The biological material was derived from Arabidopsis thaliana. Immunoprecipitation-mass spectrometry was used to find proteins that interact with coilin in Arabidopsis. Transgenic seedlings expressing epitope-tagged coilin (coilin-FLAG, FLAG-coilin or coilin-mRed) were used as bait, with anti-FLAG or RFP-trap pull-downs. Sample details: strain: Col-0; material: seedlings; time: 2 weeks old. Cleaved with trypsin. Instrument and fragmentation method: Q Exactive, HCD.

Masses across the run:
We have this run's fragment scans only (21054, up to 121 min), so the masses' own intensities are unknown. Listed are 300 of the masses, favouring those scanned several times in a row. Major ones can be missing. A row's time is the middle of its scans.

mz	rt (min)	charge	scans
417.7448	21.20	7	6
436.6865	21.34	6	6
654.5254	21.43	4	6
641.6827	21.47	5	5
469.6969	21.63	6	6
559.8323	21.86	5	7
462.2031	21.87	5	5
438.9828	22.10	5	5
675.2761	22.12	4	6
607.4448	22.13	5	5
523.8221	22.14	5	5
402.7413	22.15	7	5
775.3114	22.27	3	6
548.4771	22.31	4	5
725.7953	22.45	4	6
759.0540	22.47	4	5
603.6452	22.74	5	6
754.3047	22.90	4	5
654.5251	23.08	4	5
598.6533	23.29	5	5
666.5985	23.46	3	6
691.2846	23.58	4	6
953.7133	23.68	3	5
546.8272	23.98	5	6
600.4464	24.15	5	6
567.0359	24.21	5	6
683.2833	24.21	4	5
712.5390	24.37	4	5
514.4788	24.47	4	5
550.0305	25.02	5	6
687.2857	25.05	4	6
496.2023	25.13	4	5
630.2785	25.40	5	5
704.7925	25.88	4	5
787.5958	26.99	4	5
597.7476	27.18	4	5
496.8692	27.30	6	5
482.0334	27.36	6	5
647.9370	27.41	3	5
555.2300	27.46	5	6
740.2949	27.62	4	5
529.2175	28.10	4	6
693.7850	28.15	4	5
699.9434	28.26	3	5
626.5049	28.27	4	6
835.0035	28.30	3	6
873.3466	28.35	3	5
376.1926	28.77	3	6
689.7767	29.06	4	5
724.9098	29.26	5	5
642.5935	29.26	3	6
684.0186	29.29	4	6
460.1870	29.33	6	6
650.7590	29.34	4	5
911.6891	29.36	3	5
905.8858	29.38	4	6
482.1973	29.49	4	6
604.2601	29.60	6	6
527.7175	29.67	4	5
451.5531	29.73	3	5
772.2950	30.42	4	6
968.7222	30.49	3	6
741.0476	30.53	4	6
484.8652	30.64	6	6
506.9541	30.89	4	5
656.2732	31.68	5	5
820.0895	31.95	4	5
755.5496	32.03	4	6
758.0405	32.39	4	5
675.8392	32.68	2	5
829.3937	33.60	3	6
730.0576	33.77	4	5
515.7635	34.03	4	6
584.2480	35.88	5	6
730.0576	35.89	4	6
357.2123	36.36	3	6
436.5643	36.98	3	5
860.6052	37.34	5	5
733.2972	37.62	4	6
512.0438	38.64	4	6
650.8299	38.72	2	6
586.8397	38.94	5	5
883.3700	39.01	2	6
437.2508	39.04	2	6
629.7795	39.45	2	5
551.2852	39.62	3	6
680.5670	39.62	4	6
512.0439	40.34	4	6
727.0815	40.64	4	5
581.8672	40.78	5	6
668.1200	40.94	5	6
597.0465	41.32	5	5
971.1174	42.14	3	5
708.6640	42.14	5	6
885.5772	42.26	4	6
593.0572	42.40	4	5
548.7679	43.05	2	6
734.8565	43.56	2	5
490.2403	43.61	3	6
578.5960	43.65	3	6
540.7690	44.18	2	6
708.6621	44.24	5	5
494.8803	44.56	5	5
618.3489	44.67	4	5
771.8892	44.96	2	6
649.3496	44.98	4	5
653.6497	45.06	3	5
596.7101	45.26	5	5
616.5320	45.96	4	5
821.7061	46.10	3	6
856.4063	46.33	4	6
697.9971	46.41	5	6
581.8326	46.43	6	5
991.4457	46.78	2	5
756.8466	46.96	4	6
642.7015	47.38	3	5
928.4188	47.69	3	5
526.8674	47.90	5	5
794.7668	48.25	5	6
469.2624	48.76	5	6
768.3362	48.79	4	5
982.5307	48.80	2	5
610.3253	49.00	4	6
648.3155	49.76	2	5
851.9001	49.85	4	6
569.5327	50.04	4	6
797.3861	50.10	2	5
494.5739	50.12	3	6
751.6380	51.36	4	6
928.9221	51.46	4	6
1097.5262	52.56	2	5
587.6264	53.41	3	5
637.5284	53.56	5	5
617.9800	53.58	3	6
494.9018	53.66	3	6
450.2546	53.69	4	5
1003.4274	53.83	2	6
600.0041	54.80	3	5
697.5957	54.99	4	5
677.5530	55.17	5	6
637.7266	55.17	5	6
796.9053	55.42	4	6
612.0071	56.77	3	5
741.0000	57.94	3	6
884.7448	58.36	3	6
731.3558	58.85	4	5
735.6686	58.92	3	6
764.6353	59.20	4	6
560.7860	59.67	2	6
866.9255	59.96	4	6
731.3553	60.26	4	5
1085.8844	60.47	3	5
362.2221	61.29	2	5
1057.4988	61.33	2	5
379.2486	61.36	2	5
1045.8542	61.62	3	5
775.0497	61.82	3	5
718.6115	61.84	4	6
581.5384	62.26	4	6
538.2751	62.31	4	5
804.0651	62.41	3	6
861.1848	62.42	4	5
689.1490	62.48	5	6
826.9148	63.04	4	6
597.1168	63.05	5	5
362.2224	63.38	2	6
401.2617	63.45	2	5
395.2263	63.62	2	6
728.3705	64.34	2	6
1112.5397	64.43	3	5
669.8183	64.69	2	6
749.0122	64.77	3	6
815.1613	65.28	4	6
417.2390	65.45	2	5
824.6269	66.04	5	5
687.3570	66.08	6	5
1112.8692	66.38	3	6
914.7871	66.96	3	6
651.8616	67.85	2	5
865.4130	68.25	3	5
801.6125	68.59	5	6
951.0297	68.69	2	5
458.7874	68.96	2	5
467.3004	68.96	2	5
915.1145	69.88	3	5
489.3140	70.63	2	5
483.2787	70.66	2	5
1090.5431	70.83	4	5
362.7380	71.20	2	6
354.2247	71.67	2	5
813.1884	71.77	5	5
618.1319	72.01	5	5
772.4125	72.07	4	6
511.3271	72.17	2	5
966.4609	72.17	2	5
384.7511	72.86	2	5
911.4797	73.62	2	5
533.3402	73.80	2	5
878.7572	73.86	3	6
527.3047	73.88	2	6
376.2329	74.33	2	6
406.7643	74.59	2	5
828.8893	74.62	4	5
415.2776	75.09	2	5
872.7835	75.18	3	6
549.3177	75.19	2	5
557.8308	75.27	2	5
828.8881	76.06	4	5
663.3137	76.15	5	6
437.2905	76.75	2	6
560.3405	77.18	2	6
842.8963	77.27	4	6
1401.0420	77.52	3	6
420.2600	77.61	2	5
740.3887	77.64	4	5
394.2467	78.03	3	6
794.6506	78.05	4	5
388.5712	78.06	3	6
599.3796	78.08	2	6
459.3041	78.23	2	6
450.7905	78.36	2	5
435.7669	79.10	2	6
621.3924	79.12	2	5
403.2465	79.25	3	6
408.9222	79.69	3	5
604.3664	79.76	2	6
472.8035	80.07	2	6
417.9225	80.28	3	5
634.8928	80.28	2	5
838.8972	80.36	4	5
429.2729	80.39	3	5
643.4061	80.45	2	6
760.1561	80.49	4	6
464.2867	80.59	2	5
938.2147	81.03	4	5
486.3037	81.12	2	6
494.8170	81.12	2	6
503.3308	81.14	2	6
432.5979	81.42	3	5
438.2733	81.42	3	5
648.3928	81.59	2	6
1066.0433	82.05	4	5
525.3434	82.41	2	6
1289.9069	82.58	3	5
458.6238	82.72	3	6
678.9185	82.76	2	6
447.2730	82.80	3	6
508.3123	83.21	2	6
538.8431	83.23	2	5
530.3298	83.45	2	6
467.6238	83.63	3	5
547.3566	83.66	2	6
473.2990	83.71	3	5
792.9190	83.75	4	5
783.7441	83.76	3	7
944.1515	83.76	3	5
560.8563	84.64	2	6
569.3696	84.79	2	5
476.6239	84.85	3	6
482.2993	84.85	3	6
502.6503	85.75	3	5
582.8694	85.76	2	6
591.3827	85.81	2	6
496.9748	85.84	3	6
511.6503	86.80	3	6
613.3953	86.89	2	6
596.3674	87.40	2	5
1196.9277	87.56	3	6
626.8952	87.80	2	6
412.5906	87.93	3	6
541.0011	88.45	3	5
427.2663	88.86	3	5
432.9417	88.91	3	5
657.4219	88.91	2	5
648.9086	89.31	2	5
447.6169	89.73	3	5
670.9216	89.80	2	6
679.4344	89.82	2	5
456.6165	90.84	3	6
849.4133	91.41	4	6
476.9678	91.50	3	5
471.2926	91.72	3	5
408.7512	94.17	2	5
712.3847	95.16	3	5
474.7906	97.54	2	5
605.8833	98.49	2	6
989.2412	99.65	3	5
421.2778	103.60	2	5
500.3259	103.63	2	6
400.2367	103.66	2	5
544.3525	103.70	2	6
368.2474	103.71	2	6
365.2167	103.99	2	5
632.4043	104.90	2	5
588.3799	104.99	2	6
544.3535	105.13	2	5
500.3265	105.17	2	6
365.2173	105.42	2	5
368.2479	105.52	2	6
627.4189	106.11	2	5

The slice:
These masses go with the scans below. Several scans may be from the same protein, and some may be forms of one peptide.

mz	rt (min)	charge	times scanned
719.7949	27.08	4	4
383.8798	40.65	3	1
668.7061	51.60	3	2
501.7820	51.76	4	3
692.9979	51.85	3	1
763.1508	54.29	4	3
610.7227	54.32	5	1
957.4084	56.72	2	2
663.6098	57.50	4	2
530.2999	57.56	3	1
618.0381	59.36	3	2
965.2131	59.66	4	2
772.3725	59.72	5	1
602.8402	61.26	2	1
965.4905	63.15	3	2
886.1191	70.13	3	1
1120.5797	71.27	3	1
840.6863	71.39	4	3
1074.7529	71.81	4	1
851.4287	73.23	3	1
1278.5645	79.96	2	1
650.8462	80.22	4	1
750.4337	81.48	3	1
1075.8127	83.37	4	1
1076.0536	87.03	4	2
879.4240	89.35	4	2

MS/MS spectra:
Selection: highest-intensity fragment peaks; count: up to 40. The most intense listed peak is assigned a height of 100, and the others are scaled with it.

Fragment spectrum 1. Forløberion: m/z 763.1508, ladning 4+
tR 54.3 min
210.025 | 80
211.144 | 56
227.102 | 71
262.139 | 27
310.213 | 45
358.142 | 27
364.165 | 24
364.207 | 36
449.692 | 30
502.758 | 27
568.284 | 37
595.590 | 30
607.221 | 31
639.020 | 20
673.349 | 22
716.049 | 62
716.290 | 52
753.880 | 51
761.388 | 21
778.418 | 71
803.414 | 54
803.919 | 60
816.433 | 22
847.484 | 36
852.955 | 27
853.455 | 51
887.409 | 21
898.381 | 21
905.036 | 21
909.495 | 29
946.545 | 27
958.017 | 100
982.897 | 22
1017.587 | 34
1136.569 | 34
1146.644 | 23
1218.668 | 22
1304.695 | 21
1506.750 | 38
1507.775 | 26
Assignment: GHKIENVPEMPLVVSDSAEAVEKTSAAIK
Reliability: strong
From: Large ribosomal subunit protein uL4y (RPL4D, P49691) (or a close relative)
Peak annotations:
958.017: y19^2
778.418: b7
227.102: internal PE
803.919: y16^2 iso1
211.144: internal PL
803.414: y16^2
753.880: y15^2
853.455: y17^2 iso1
310.213: internal PLV
1506.750: y15
568.284: b10^2
847.484: y8
1017.587: y10
1136.569: y22^2
909.495: y18^2
502.758: b9^2
852.955: y17^2
946.545: y9
358.142: internal PEM
1146.644: y11
673.349: b12^2
1304.695: y13
761.388: b7-17
639.020: y19^3

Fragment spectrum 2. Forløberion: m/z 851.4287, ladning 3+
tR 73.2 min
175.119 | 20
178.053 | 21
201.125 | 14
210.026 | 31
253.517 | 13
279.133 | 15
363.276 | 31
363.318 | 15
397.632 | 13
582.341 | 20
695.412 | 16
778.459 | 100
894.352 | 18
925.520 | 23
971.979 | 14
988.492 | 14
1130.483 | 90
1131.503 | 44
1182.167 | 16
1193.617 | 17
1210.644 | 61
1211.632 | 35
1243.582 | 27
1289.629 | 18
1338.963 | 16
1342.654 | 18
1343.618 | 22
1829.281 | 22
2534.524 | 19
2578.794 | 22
Assignment: FYTREGNFDLVGNNFPVFFIR
Reliability: strong
From: Catalase-2 (CAT2, P25819)
Peak annotations:
778.459: y6
1130.483: b9
1210.644: y10
1243.582: b10
925.520: y7
175.119: y1
582.341: y4
1342.654: b11
1193.617: y10-17

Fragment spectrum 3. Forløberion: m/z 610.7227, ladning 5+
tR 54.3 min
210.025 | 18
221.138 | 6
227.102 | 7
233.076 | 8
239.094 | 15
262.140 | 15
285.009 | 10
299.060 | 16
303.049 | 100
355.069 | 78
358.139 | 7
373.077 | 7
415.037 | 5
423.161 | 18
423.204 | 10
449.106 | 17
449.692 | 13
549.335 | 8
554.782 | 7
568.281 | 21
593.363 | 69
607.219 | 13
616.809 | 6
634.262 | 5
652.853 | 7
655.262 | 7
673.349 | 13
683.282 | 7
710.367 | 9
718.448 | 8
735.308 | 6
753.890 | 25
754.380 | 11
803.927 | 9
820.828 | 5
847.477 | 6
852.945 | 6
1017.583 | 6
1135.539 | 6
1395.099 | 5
The same neutral mass as scan 1, at another charge and at about the same time. Recurring here: that scan's b10^2, b12^2, y8, y10, y15^2 and y17^2.
Assignment: GHKIENVPEMPLVVSDSAEAVEKTSAAIK
Reliability: strong
From: Large ribosomal subunit protein uL4y (RPL4D, P49691) (or a close relative)
Peak annotations:
753.890: y15^2
568.281: b10^2
673.349: b12^2
710.367: y14^2
718.448: y7
652.853: y13^2
847.477: y8
1017.583: y10
1135.539: b10
852.945: y17^2
616.809: b11^2

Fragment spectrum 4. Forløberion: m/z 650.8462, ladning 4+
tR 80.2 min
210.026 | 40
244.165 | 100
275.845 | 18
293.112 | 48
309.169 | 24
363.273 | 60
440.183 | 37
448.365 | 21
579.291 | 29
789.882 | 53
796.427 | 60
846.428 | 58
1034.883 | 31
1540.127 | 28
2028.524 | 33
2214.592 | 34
Assignment: GLDGHVMEHLKVFDIIYEFIPK
Reliability: weak
From: AT4G23670 protein (At4g23670, Q9SUR0), if the peptide is right
Peak annotations:
244.165: y2
796.427: y6
846.428: b15^2
789.882: b14^2
293.112: internal YE
440.183: internal YEF
579.291: b6

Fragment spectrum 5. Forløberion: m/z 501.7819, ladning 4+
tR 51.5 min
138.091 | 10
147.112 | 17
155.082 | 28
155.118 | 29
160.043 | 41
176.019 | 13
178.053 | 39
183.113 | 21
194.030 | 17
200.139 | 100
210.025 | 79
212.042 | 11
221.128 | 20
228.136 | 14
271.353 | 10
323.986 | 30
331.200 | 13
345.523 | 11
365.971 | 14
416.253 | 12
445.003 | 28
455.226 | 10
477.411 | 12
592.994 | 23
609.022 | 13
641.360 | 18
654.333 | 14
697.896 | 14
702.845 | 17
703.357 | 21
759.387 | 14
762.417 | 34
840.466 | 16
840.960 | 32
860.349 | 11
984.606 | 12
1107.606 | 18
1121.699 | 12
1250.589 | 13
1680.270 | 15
Assignment: NLPGVELC[Carbamidomethyl]HVERLNLLK
Reliability: very strong
From: Large ribosomal subunit protein uL4y (RPL4D, P49691) (or a close relative)
Peak annotations:
200.139: a2
762.417: y12^2
592.994: y15^3
641.360: y10^2
147.112: y1
702.845: b12^2
840.466: y14^2
697.896: y11^2
759.387: b13^2
228.136: b2
984.606: y8
1121.699: y9

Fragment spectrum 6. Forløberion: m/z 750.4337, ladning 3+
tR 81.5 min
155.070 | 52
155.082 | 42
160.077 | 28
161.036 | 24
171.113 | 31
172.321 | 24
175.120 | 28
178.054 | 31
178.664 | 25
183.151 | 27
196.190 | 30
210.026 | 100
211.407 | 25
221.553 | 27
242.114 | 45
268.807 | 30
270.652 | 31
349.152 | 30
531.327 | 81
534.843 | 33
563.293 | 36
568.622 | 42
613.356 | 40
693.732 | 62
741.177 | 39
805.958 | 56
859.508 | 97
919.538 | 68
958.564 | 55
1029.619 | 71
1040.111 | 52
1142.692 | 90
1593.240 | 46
Assignment: VAPGSPLEDIKLAVNTIGSLVR
Reliability: strong
From: Geranylgeranyl diphosphate reductase, chloroplastic (CHLP, Q9CA67)
Peak annotations:
859.508: y8
1142.692: y11
531.327: y5
1029.619: y10
919.538: y17^2
693.732: y20^3
805.958: y15-17^2
958.564: y9
1040.111: y20^2
242.114: internal PGS
155.082: internal PG
171.113: b2
175.120: y1

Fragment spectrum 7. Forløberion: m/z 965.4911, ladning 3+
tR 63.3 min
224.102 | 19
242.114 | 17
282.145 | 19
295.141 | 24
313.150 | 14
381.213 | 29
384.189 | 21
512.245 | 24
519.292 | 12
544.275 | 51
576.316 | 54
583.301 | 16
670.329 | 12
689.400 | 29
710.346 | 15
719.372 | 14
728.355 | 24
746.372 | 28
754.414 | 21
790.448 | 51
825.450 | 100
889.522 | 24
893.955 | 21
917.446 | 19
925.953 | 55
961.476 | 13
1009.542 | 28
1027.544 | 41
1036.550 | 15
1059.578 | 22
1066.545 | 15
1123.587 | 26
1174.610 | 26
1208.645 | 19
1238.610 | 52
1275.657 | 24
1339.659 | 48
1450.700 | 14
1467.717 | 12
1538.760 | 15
Assignment: unidentified

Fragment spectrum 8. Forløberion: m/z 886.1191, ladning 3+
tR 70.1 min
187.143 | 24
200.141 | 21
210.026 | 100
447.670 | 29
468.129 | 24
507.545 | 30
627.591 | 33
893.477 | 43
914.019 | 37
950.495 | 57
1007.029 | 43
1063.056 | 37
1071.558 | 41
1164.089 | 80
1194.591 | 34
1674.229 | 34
Assignment: DTLGQEINVTC[Carbamidomethyl]EVQQLLGNNRVR
Reliability: weak
From: ATP synthase subunit beta, chloroplastic (atpB, P19366), if the peptide is right
Peak annotations:
1164.089: y20^2
950.495: y16^2
1007.029: y17^2
893.477: y15^2
1071.558: y18^2
1063.056: y18-17^2

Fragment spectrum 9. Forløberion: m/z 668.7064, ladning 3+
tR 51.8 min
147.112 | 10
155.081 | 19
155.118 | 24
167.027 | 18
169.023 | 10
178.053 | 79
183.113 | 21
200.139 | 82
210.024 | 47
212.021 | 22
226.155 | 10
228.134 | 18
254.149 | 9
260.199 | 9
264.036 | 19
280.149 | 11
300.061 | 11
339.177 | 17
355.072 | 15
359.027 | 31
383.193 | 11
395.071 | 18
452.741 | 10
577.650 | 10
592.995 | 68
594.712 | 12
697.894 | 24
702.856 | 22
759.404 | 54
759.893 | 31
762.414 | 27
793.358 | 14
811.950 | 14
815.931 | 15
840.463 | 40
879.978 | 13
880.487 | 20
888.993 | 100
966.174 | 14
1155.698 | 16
Same neutral mass as scan 5, at another charge and at about the same time. Recurring here: that scan's b2, b12^2, b13^2, y1, y11^2, y12^2, y14^2 and y15^3.
Assignment: NLPGVELC[Carbamidomethyl]HVERLNLLK
Reliability: very strong
From: Large ribosomal subunit protein uL4y (RPL4D, P49691) (or a close relative)
Peak annotations:
888.993: y15^2
200.139: a2
592.995: y15^3
759.404: b13^2
840.463: y14^2
762.414: y12^2
697.894: y11^2
702.856: b12^2
880.487: y15-17^2
155.081: internal PG
228.134: b2
811.950: y13^2
879.978: y15-18^2
383.193: internal PGVE
147.112: y1
254.149: internal PGV
260.199: y2

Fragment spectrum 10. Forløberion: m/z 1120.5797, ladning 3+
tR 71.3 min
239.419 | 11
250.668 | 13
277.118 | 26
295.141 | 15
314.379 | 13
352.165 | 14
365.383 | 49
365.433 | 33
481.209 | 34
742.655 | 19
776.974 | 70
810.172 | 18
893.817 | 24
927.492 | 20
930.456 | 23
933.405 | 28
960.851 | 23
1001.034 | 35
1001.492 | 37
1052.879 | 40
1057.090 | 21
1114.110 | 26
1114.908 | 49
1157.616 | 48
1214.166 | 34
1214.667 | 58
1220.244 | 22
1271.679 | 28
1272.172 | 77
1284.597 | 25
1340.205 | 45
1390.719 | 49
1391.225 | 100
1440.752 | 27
Assignment: GFFEVTHDISNLTC[Carbamidomethyl]ADFLRAPGVQTPVIVR
Reliability: strong
From: Catalase-2 (CAT2, P25819) (or a close relative)
Peak annotations:
1391.225: y25^2 iso1
1272.172: y23^2 iso1
776.974: y14^2
1214.667: y22^2 iso1
1114.908: p-17^3
1390.719: y25^2
1157.616: y21^2
1340.205: y24^2
481.209: b4
1214.166: y22^2
933.405: b8
1271.679: y23^2
1114.110: y20^2
1057.090: y19^2
352.165: b3

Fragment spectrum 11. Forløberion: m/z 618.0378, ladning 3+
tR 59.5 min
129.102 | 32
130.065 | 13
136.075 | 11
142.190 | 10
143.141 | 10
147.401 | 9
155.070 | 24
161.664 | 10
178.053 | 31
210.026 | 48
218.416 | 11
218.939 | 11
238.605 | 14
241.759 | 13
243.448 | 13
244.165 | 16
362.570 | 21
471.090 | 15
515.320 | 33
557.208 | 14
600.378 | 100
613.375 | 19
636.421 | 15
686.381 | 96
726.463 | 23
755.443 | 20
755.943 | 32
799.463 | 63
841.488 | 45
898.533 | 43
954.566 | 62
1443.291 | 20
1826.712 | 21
Assignment: RLSLTDIVIDINRVPK
Reliability: very strong
From: Large ribosomal subunit protein eL14y (RPL14B, Q9T043) (or a close relative)
Peak annotations:
686.381: b6
799.463: b7
954.566: y8
841.488: y7
898.533: b8
129.102: y1-18
755.943: b13^2 iso1
726.463: y6
755.443: b13^2
613.375: y5
244.165: y2

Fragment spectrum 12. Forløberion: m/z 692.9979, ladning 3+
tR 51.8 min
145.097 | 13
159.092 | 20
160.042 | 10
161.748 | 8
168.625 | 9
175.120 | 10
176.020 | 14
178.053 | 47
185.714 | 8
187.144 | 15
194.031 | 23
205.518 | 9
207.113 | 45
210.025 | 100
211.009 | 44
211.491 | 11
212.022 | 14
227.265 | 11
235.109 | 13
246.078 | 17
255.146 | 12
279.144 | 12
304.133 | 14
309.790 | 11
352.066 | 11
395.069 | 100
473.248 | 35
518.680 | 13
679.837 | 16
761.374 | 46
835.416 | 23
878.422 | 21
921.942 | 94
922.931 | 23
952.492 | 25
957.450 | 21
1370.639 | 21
Assignment: YASSFYGPFREALDSNPR
Reliability: strong
From: Delta-aminolevulinic acid dehydratase 1, chloroplastic (HEMB1, Q9SFH9)
Peak annotations:
921.942: y16^2
761.374: y13^2
207.113: a2
473.248: y4
878.422: y15^2
957.450: y17^2
679.837: y12^2
304.133: b3-18
235.109: b2
255.146: y2-17
175.120: y1

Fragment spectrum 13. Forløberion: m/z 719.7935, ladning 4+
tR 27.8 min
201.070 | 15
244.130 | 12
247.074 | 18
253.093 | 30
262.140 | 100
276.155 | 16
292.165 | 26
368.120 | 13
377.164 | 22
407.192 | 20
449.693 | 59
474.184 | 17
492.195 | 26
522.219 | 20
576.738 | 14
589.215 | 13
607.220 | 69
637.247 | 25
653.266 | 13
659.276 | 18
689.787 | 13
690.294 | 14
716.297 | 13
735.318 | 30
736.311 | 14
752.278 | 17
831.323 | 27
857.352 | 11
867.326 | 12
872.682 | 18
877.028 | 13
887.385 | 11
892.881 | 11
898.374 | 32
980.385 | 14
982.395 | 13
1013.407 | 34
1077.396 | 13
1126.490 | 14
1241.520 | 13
Assignment: not identified

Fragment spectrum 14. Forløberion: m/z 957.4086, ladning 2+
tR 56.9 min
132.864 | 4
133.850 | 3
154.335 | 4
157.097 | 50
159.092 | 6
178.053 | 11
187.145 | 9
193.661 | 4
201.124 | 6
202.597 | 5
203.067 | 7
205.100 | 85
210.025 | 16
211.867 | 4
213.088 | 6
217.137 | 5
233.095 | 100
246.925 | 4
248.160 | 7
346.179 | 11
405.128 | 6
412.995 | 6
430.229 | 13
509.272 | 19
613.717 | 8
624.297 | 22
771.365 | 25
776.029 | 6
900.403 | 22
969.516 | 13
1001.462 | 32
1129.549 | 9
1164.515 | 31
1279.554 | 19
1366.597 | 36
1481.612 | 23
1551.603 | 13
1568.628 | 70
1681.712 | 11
Assignment: TMISDSDYTEFDNFTK
Reliability: very strong
From: Large ribosomal subunit protein uL4y (RPL4D, P49691) (or a close relative)
Peak annotations:
233.095: b2
205.100: a2
1568.628: y13
1366.597: y11
1001.462: y8
1164.515: y9
771.365: y6
1481.612: y12
624.297: y5
900.403: y7
1279.554: y10
509.272: y4
1551.603: y13-17
346.179: b3
1681.712: y14
248.160: y2
203.067: internal SD
201.124: internal IS
405.128: internal SDSD

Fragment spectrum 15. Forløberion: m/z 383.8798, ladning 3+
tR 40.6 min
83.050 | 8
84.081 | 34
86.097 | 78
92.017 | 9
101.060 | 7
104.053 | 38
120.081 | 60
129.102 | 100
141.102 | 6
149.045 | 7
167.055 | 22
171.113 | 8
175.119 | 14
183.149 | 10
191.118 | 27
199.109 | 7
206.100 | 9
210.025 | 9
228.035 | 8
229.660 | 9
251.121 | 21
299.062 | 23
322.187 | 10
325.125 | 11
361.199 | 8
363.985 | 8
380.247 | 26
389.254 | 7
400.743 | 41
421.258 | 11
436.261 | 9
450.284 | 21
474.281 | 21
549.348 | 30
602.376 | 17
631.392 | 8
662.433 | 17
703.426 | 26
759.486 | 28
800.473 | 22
Assignment: MFAPTKIWR
Reliability: very strong
From: Large ribosomal subunit protein uL4y (RPL4D, P49691) (or a close relative)
Peak annotations:
86.097: Imm-L/I
120.081: Imm-F
400.743: y6^2
104.053: Imm-M
84.081: Imm-K-17
703.426: y5
800.473: y6
251.121: a2
474.281: y3
602.376: y4
175.119: y1
436.261: y7^2
361.199: y2
171.113: internal PT-28
199.109: internal PT
Likely interfering peptide: IKFPLVFRK (3+), giving b3 389.254, y3 450.284, y4 549.348, y5 662.433, y6 759.486

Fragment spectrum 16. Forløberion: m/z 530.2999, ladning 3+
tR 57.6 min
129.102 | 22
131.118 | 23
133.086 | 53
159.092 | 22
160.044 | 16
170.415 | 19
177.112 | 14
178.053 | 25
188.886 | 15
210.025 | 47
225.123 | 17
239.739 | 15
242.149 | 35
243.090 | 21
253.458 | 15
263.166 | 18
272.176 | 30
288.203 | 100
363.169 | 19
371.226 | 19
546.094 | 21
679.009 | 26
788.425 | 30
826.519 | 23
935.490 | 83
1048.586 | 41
Assignment: IQIWLFEQKDLR
Reliability: strong
From: Small nuclear ribonucleoprotein E (PCP, Q9ZV45)
Peak annotations:
288.203: y2
935.490: y7
1048.586: y8
242.149: b2
788.425: y6
159.092: Imm-W
225.123: b2-17

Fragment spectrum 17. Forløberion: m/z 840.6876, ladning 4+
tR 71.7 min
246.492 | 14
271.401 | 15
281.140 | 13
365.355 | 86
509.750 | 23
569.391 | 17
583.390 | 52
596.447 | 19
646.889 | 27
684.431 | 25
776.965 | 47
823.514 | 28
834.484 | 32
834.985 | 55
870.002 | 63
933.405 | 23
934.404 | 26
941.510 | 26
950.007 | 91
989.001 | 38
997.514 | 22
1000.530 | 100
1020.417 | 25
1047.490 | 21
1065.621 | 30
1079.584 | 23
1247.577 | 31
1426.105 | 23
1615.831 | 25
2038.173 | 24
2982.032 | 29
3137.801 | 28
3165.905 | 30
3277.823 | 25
Assignment: GFFEVTHDISNLTC[Carbamidomethyl]ADFLRAPGVQTPVIVR
Reliability: strong
From: Catalase-2 (CAT2, P25819) (or a close relative)
Peak annotations:
1000.530: y18^2
950.007: y17^2
870.002: y16^2
834.985: y15^2 iso1
583.390: y5
776.965: y14^2
834.484: y15^2
1247.577: b11
1065.621: y10
646.889: y12^2
941.510: y17-17^2
934.404: b8 iso1
684.431: y6
933.405: b8

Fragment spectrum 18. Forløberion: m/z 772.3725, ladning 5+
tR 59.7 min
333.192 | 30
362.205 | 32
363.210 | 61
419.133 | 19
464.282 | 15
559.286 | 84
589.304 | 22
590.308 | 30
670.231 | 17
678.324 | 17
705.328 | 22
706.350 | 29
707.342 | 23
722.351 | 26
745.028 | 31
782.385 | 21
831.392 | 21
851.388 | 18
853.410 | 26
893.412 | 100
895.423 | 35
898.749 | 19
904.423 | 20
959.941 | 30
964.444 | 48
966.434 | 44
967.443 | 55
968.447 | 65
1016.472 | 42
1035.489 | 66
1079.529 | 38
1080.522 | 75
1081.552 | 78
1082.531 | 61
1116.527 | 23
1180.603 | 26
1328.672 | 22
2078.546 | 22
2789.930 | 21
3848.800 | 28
Assignment: SLLEEDAIRVGGTNHSHATQDLYDSIAAGNYPEWK
Reliability: strong
From: Catalase-2 (CAT2, P25819)
Peak annotations:
893.412: y7
559.286: y4
1035.489: y9
964.444: y8
333.192: y2
706.350: b20^3
722.351: y5
1116.527: b21^2
705.328: y5-17
782.385: b22^3

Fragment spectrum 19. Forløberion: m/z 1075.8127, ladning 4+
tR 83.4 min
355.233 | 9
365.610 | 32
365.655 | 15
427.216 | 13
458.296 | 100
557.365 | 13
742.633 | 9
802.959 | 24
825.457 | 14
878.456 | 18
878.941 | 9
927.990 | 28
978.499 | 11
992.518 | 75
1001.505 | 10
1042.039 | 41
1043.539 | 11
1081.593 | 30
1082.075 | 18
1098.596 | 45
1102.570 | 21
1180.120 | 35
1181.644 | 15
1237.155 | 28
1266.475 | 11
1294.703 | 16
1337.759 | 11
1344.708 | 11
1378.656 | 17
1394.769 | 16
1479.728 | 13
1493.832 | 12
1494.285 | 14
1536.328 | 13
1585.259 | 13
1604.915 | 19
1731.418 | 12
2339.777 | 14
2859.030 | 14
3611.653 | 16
Assignment: RAQEAVVNGRPFSETLVEVLYNINEQLQTDDVDVPLTK
Reliability: strong
From: ATP synthase gamma chain 1, chloroplastic (ATPC1, Q01908)
Peak annotations:
458.296: y4
992.518: b18^2
1098.596: b20^2
1042.039: b19^2
1180.120: b21^2
1081.593: b10
1237.155: b22^2
927.990: b17^2
1102.570: y10
878.456: b16^2
557.365: y5
1479.728: y26-17^2
1001.505: y9

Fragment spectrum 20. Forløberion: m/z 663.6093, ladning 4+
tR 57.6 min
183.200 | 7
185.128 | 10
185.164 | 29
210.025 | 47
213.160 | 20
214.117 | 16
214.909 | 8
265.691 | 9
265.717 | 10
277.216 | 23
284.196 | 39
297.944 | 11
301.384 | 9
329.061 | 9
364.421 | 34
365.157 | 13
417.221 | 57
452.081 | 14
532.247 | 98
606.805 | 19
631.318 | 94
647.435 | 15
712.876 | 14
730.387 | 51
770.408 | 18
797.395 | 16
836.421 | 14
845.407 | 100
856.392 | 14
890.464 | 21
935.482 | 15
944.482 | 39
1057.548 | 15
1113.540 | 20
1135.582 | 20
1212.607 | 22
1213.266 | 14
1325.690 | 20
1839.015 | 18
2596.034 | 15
Assignment: VALVNYGEDHGKLVVIVDVVDQNR
Reliability: strong
From: Large ribosomal subunit protein eL14y (RPL14B, Q9T043)
Peak annotations:
845.407: y7
532.247: y4
631.318: y5
417.221: y3
730.387: y6
284.196: b3
944.482: y8
185.164: internal LV-28
213.160: internal LV
214.117: internal VN
1057.548: y9
185.128: internal AL

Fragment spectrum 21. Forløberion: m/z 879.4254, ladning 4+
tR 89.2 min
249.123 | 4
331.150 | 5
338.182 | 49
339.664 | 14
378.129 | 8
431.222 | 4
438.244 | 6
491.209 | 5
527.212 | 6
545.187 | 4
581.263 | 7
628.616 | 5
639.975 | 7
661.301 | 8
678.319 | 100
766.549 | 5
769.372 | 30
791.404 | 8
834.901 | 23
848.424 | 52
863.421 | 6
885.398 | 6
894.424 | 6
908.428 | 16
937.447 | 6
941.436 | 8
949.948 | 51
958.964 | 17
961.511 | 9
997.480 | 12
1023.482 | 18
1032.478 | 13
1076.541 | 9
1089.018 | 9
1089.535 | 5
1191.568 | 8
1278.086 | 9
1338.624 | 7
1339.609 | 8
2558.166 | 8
Assignment: ILDFFSHHPESLNMFTFLFDDIGIPQDYR
Reliability: very strong
From: Catalase-2 (CAT2, P25819)
Peak annotations:
678.319: y5
848.424: y7
949.948: b16-18^2
338.182: y2
769.372: b13^2
834.901: b14^2
1023.482: b17-18^2
958.964: b16^2
908.428: b15^2
339.664: y5^2
1032.478: b17^2
997.480: b8
1076.541: y9
1089.018: b18^2
961.511: y8
661.301: y5-17
1191.568: y10
791.404: y6
378.129: internal FDD
581.263: y4
1338.624: y11
491.209: internal LFDD
331.150: y5-17^2
249.123: internal FT

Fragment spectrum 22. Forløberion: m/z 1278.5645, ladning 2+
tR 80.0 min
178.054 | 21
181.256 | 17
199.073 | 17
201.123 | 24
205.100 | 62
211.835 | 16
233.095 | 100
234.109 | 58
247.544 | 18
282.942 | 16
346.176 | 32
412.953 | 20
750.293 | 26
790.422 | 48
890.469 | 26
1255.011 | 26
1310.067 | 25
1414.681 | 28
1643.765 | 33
Relative to scan 14, this peptide measures about 642.31 Da heavier. The peaks in common include scan 14's b2 and b3. Shifted by that mass: scan 14's y2 to 890.469 (y8 here), y8 to 1643.765 (y14 here).
Assignment: TMISDSDYTEFDNFTKWLGASQ
Reliability: strong
From: Large ribosomal subunit protein uL4y (RPL4D, P49691) (or a close relative)
Peak annotations:
233.095: b2
205.100: a2
234.109: y2
1643.765: y14
346.176: b3
890.469: y8
750.293: b7
201.123: internal IS

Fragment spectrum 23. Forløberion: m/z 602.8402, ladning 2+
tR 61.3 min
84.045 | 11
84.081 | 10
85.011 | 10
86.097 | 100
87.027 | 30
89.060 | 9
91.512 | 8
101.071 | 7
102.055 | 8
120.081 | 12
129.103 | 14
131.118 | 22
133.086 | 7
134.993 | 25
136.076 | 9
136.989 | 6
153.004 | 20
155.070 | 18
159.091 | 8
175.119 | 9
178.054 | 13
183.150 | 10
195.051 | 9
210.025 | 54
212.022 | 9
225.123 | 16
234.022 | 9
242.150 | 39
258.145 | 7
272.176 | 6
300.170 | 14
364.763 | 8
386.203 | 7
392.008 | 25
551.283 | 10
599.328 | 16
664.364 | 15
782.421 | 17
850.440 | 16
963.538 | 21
Against scan 16, this peptide measures about 384.21 Da lighter. The peaks in common include scan 16's b2. Shifted by that mass: that scan's y7 to 551.283 (y4 here), y8 to 664.364 (y5 here).
Assignment: IQIWLFEQK
Reliability: very strong
From: Small nuclear ribonucleoprotein E (PCP, Q9ZV45)
Peak annotations:
86.097: Imm-L/I
242.150: b2
963.538: y7
225.123: b2-17
850.440: y6
664.364: y5
129.103: y1-18
120.081: Imm-F
84.045: Imm-E-18
551.283: y4
84.081: Imm-K-17
102.055: Imm-E
159.091: Imm-W
386.203: y3-18
101.071: Imm-Q
258.145: y2-17

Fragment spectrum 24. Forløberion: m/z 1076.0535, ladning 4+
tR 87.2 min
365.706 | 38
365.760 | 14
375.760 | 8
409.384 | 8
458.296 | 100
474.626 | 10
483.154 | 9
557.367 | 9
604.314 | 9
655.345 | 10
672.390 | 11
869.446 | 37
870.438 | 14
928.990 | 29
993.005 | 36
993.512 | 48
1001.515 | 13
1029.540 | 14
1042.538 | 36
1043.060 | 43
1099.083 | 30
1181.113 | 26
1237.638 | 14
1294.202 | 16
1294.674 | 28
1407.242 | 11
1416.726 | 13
Relative to scan 19, the neutral mass is about 0.96 Da heavier. The peaks in common include scan 19's y4, y5 and y9. Shifted by that mass, divided by the ion's charge: scan 19's b18^2 to 993.005, b19^2 to 1042.538, b20^2 to 1099.083, b22^2 to 1237.638.
Assignment: RAQEAVVN[Deamidated]GRPFSETLVEVLYNINEQLQTDDVDVPLTK
Reliability: strong
From: ATP synthase gamma chain 1, chloroplastic (ATPC1, Q01908)
Peak annotations:
458.296: y4
993.512: b18^2 iso1
869.446: b8
993.005: b18^2
1042.538: b19^2
1099.083: b20^2
870.438: b16-17^2
1237.638: b22^2
1001.515: y9
672.390: y6
655.345: b6
557.367: y5

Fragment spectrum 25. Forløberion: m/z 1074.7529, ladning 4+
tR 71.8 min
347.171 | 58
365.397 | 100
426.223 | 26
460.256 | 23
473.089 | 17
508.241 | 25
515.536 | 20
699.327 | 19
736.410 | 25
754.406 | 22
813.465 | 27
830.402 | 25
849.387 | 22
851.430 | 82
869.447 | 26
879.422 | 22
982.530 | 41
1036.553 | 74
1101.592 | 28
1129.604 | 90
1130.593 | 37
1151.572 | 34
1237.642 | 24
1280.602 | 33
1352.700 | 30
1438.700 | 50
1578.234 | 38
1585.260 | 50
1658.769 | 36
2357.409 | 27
Assignment: AFQLYDSGIFDGSC[Carbamidomethyl]GTQLDHGVVAVGYGTEN[Deamidated]GKDYWIVR
Reliability: strong
From: Cysteine proteinase RD21A (RD21A, P43297)
Peak annotations:
851.430: y6
1036.553: y8
347.171: b3
1438.700: y12
1658.769: y14
1151.572: y9
1280.602: y10
426.223: y6^2
736.410: y5
460.256: b4
879.422: y15^2

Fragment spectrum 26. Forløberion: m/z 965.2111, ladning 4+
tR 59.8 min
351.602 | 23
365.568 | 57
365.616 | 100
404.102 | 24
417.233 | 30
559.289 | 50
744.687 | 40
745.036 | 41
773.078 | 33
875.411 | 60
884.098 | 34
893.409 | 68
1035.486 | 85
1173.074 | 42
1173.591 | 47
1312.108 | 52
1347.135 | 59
Same neutral mass as scan 18, at another charge and at about the same time. The peaks in common include that scan's y4, y7 and y9.
Assignment: SLLEEDAIRVGGTNHSHATQDLYDSIAAGNYPEWK
Reliability: weak
From: Catalase-2 (CAT2, P25819), if the peptide is right
Peak annotations:
1035.486: y9
893.409: y7
875.411: y7-18
1347.135: b25-17^2
1312.108: b24^2
559.289: y4
1173.074: b22^2
744.687: b21^3

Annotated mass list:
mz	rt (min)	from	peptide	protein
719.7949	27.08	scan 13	not assigned	-
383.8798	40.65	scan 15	MFAPTKIWR	RPL4D (or a close relative)
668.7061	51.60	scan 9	NLPGVELC[Carbamidomethyl]HVERLNLLK	RPL4D (or a close relative)
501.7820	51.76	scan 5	NLPGVELC[Carbamidomethyl]HVERLNLLK	RPL4D (or a close relative)
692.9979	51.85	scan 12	YASSFYGPFREALDSNPR	HEMB1
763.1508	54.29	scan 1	GHKIENVPEMPLVVSDSAEAVEKTSAAIK	RPL4D (or a close relative)
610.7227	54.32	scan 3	GHKIENVPEMPLVVSDSAEAVEKTSAAIK	RPL4D (or a close relative)
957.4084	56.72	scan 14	TMISDSDYTEFDNFTK	RPL4D (or a close relative)
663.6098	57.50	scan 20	VALVNYGEDHGKLVVIVDVVDQNR	RPL14B
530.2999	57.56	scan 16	IQIWLFEQKDLR	PCP
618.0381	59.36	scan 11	RLSLTDIVIDINRVPK	RPL14B (or a close relative)
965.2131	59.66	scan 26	SLLEEDAIRVGGTNHSHATQDLYDSIAAGNYPEWK (uncertain)	CAT2, if the peptide is right
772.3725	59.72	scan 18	SLLEEDAIRVGGTNHSHATQDLYDSIAAGNYPEWK	CAT2
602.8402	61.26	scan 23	IQIWLFEQK	PCP
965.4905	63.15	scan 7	not assigned	-
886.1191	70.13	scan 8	DTLGQEINVTC[Carbamidomethyl]EVQQLLGNNRVR (uncertain)	atpB, if the peptide is right
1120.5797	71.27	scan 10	GFFEVTHDISNLTC[Carbamidomethyl]ADFLRAPGVQTPVIVR	CAT2 (or a close relative)
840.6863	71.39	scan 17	GFFEVTHDISNLTC[Carbamidomethyl]ADFLRAPGVQTPVIVR	CAT2 (or a close relative)
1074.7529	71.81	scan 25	AFQLYDSGIFDGSC[Carbamidomethyl]GTQLDHGVVAVGYGTEN[Deamidated]GKDYWIVR	RD21A
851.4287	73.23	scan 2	FYTREGNFDLVGNNFPVFFIR	CAT2
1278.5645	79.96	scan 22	TMISDSDYTEFDNFTKWLGASQ	RPL4D (or a close relative)
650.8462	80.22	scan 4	GLDGHVMEHLKVFDIIYEFIPK (uncertain)	AT4G23670 protein (Q9SUR0), if the peptide is right
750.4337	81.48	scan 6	VAPGSPLEDIKLAVNTIGSLVR	CHLP
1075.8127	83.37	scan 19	RAQEAVVNGRPFSETLVEVLYNINEQLQTDDVDVPLTK	ATPC1
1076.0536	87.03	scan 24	RAQEAVVN[Deamidated]GRPFSETLVEVLYNINEQLQTDDVDVPLTK	ATPC1
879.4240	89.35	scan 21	ILDFFSHHPESLNMFTFLFDDIGIPQDYR	CAT2

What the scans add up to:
- Scans 1, 3, 5, 9, 14, 15 and 22: 5 peptides of Large ribosomal subunit protein uL4y (RPL4D, P49691). These scans cover residues 107-115, 147-175, 230-246 and 386-407 of its 407 residues. Each could also come from a close relative.
- Scans 2, 10, 17, 18 and 21: 4 peptides of Catalase-2 (CAT2, P25819). These scans cover residues 73-102, 126-146, 172-200 and 234-268 of its 492 residues. 1 of the peptides could also come from a close relative. Scan 26 may belong here too.
- Scans 11 and 20: 2 peptides of Large ribosomal subunit protein eL14y (RPL14B, Q9T043). These scans cover residues 12-35 and 52-67 of its 134 residues. 1 of the peptides could also come from a close relative.
- Scans 16 and 23: 2 peptides of Small nuclear ribonucleoprotein E (PCP, Q9ZV45). These scans cover residues 27-38 of its 88 residues.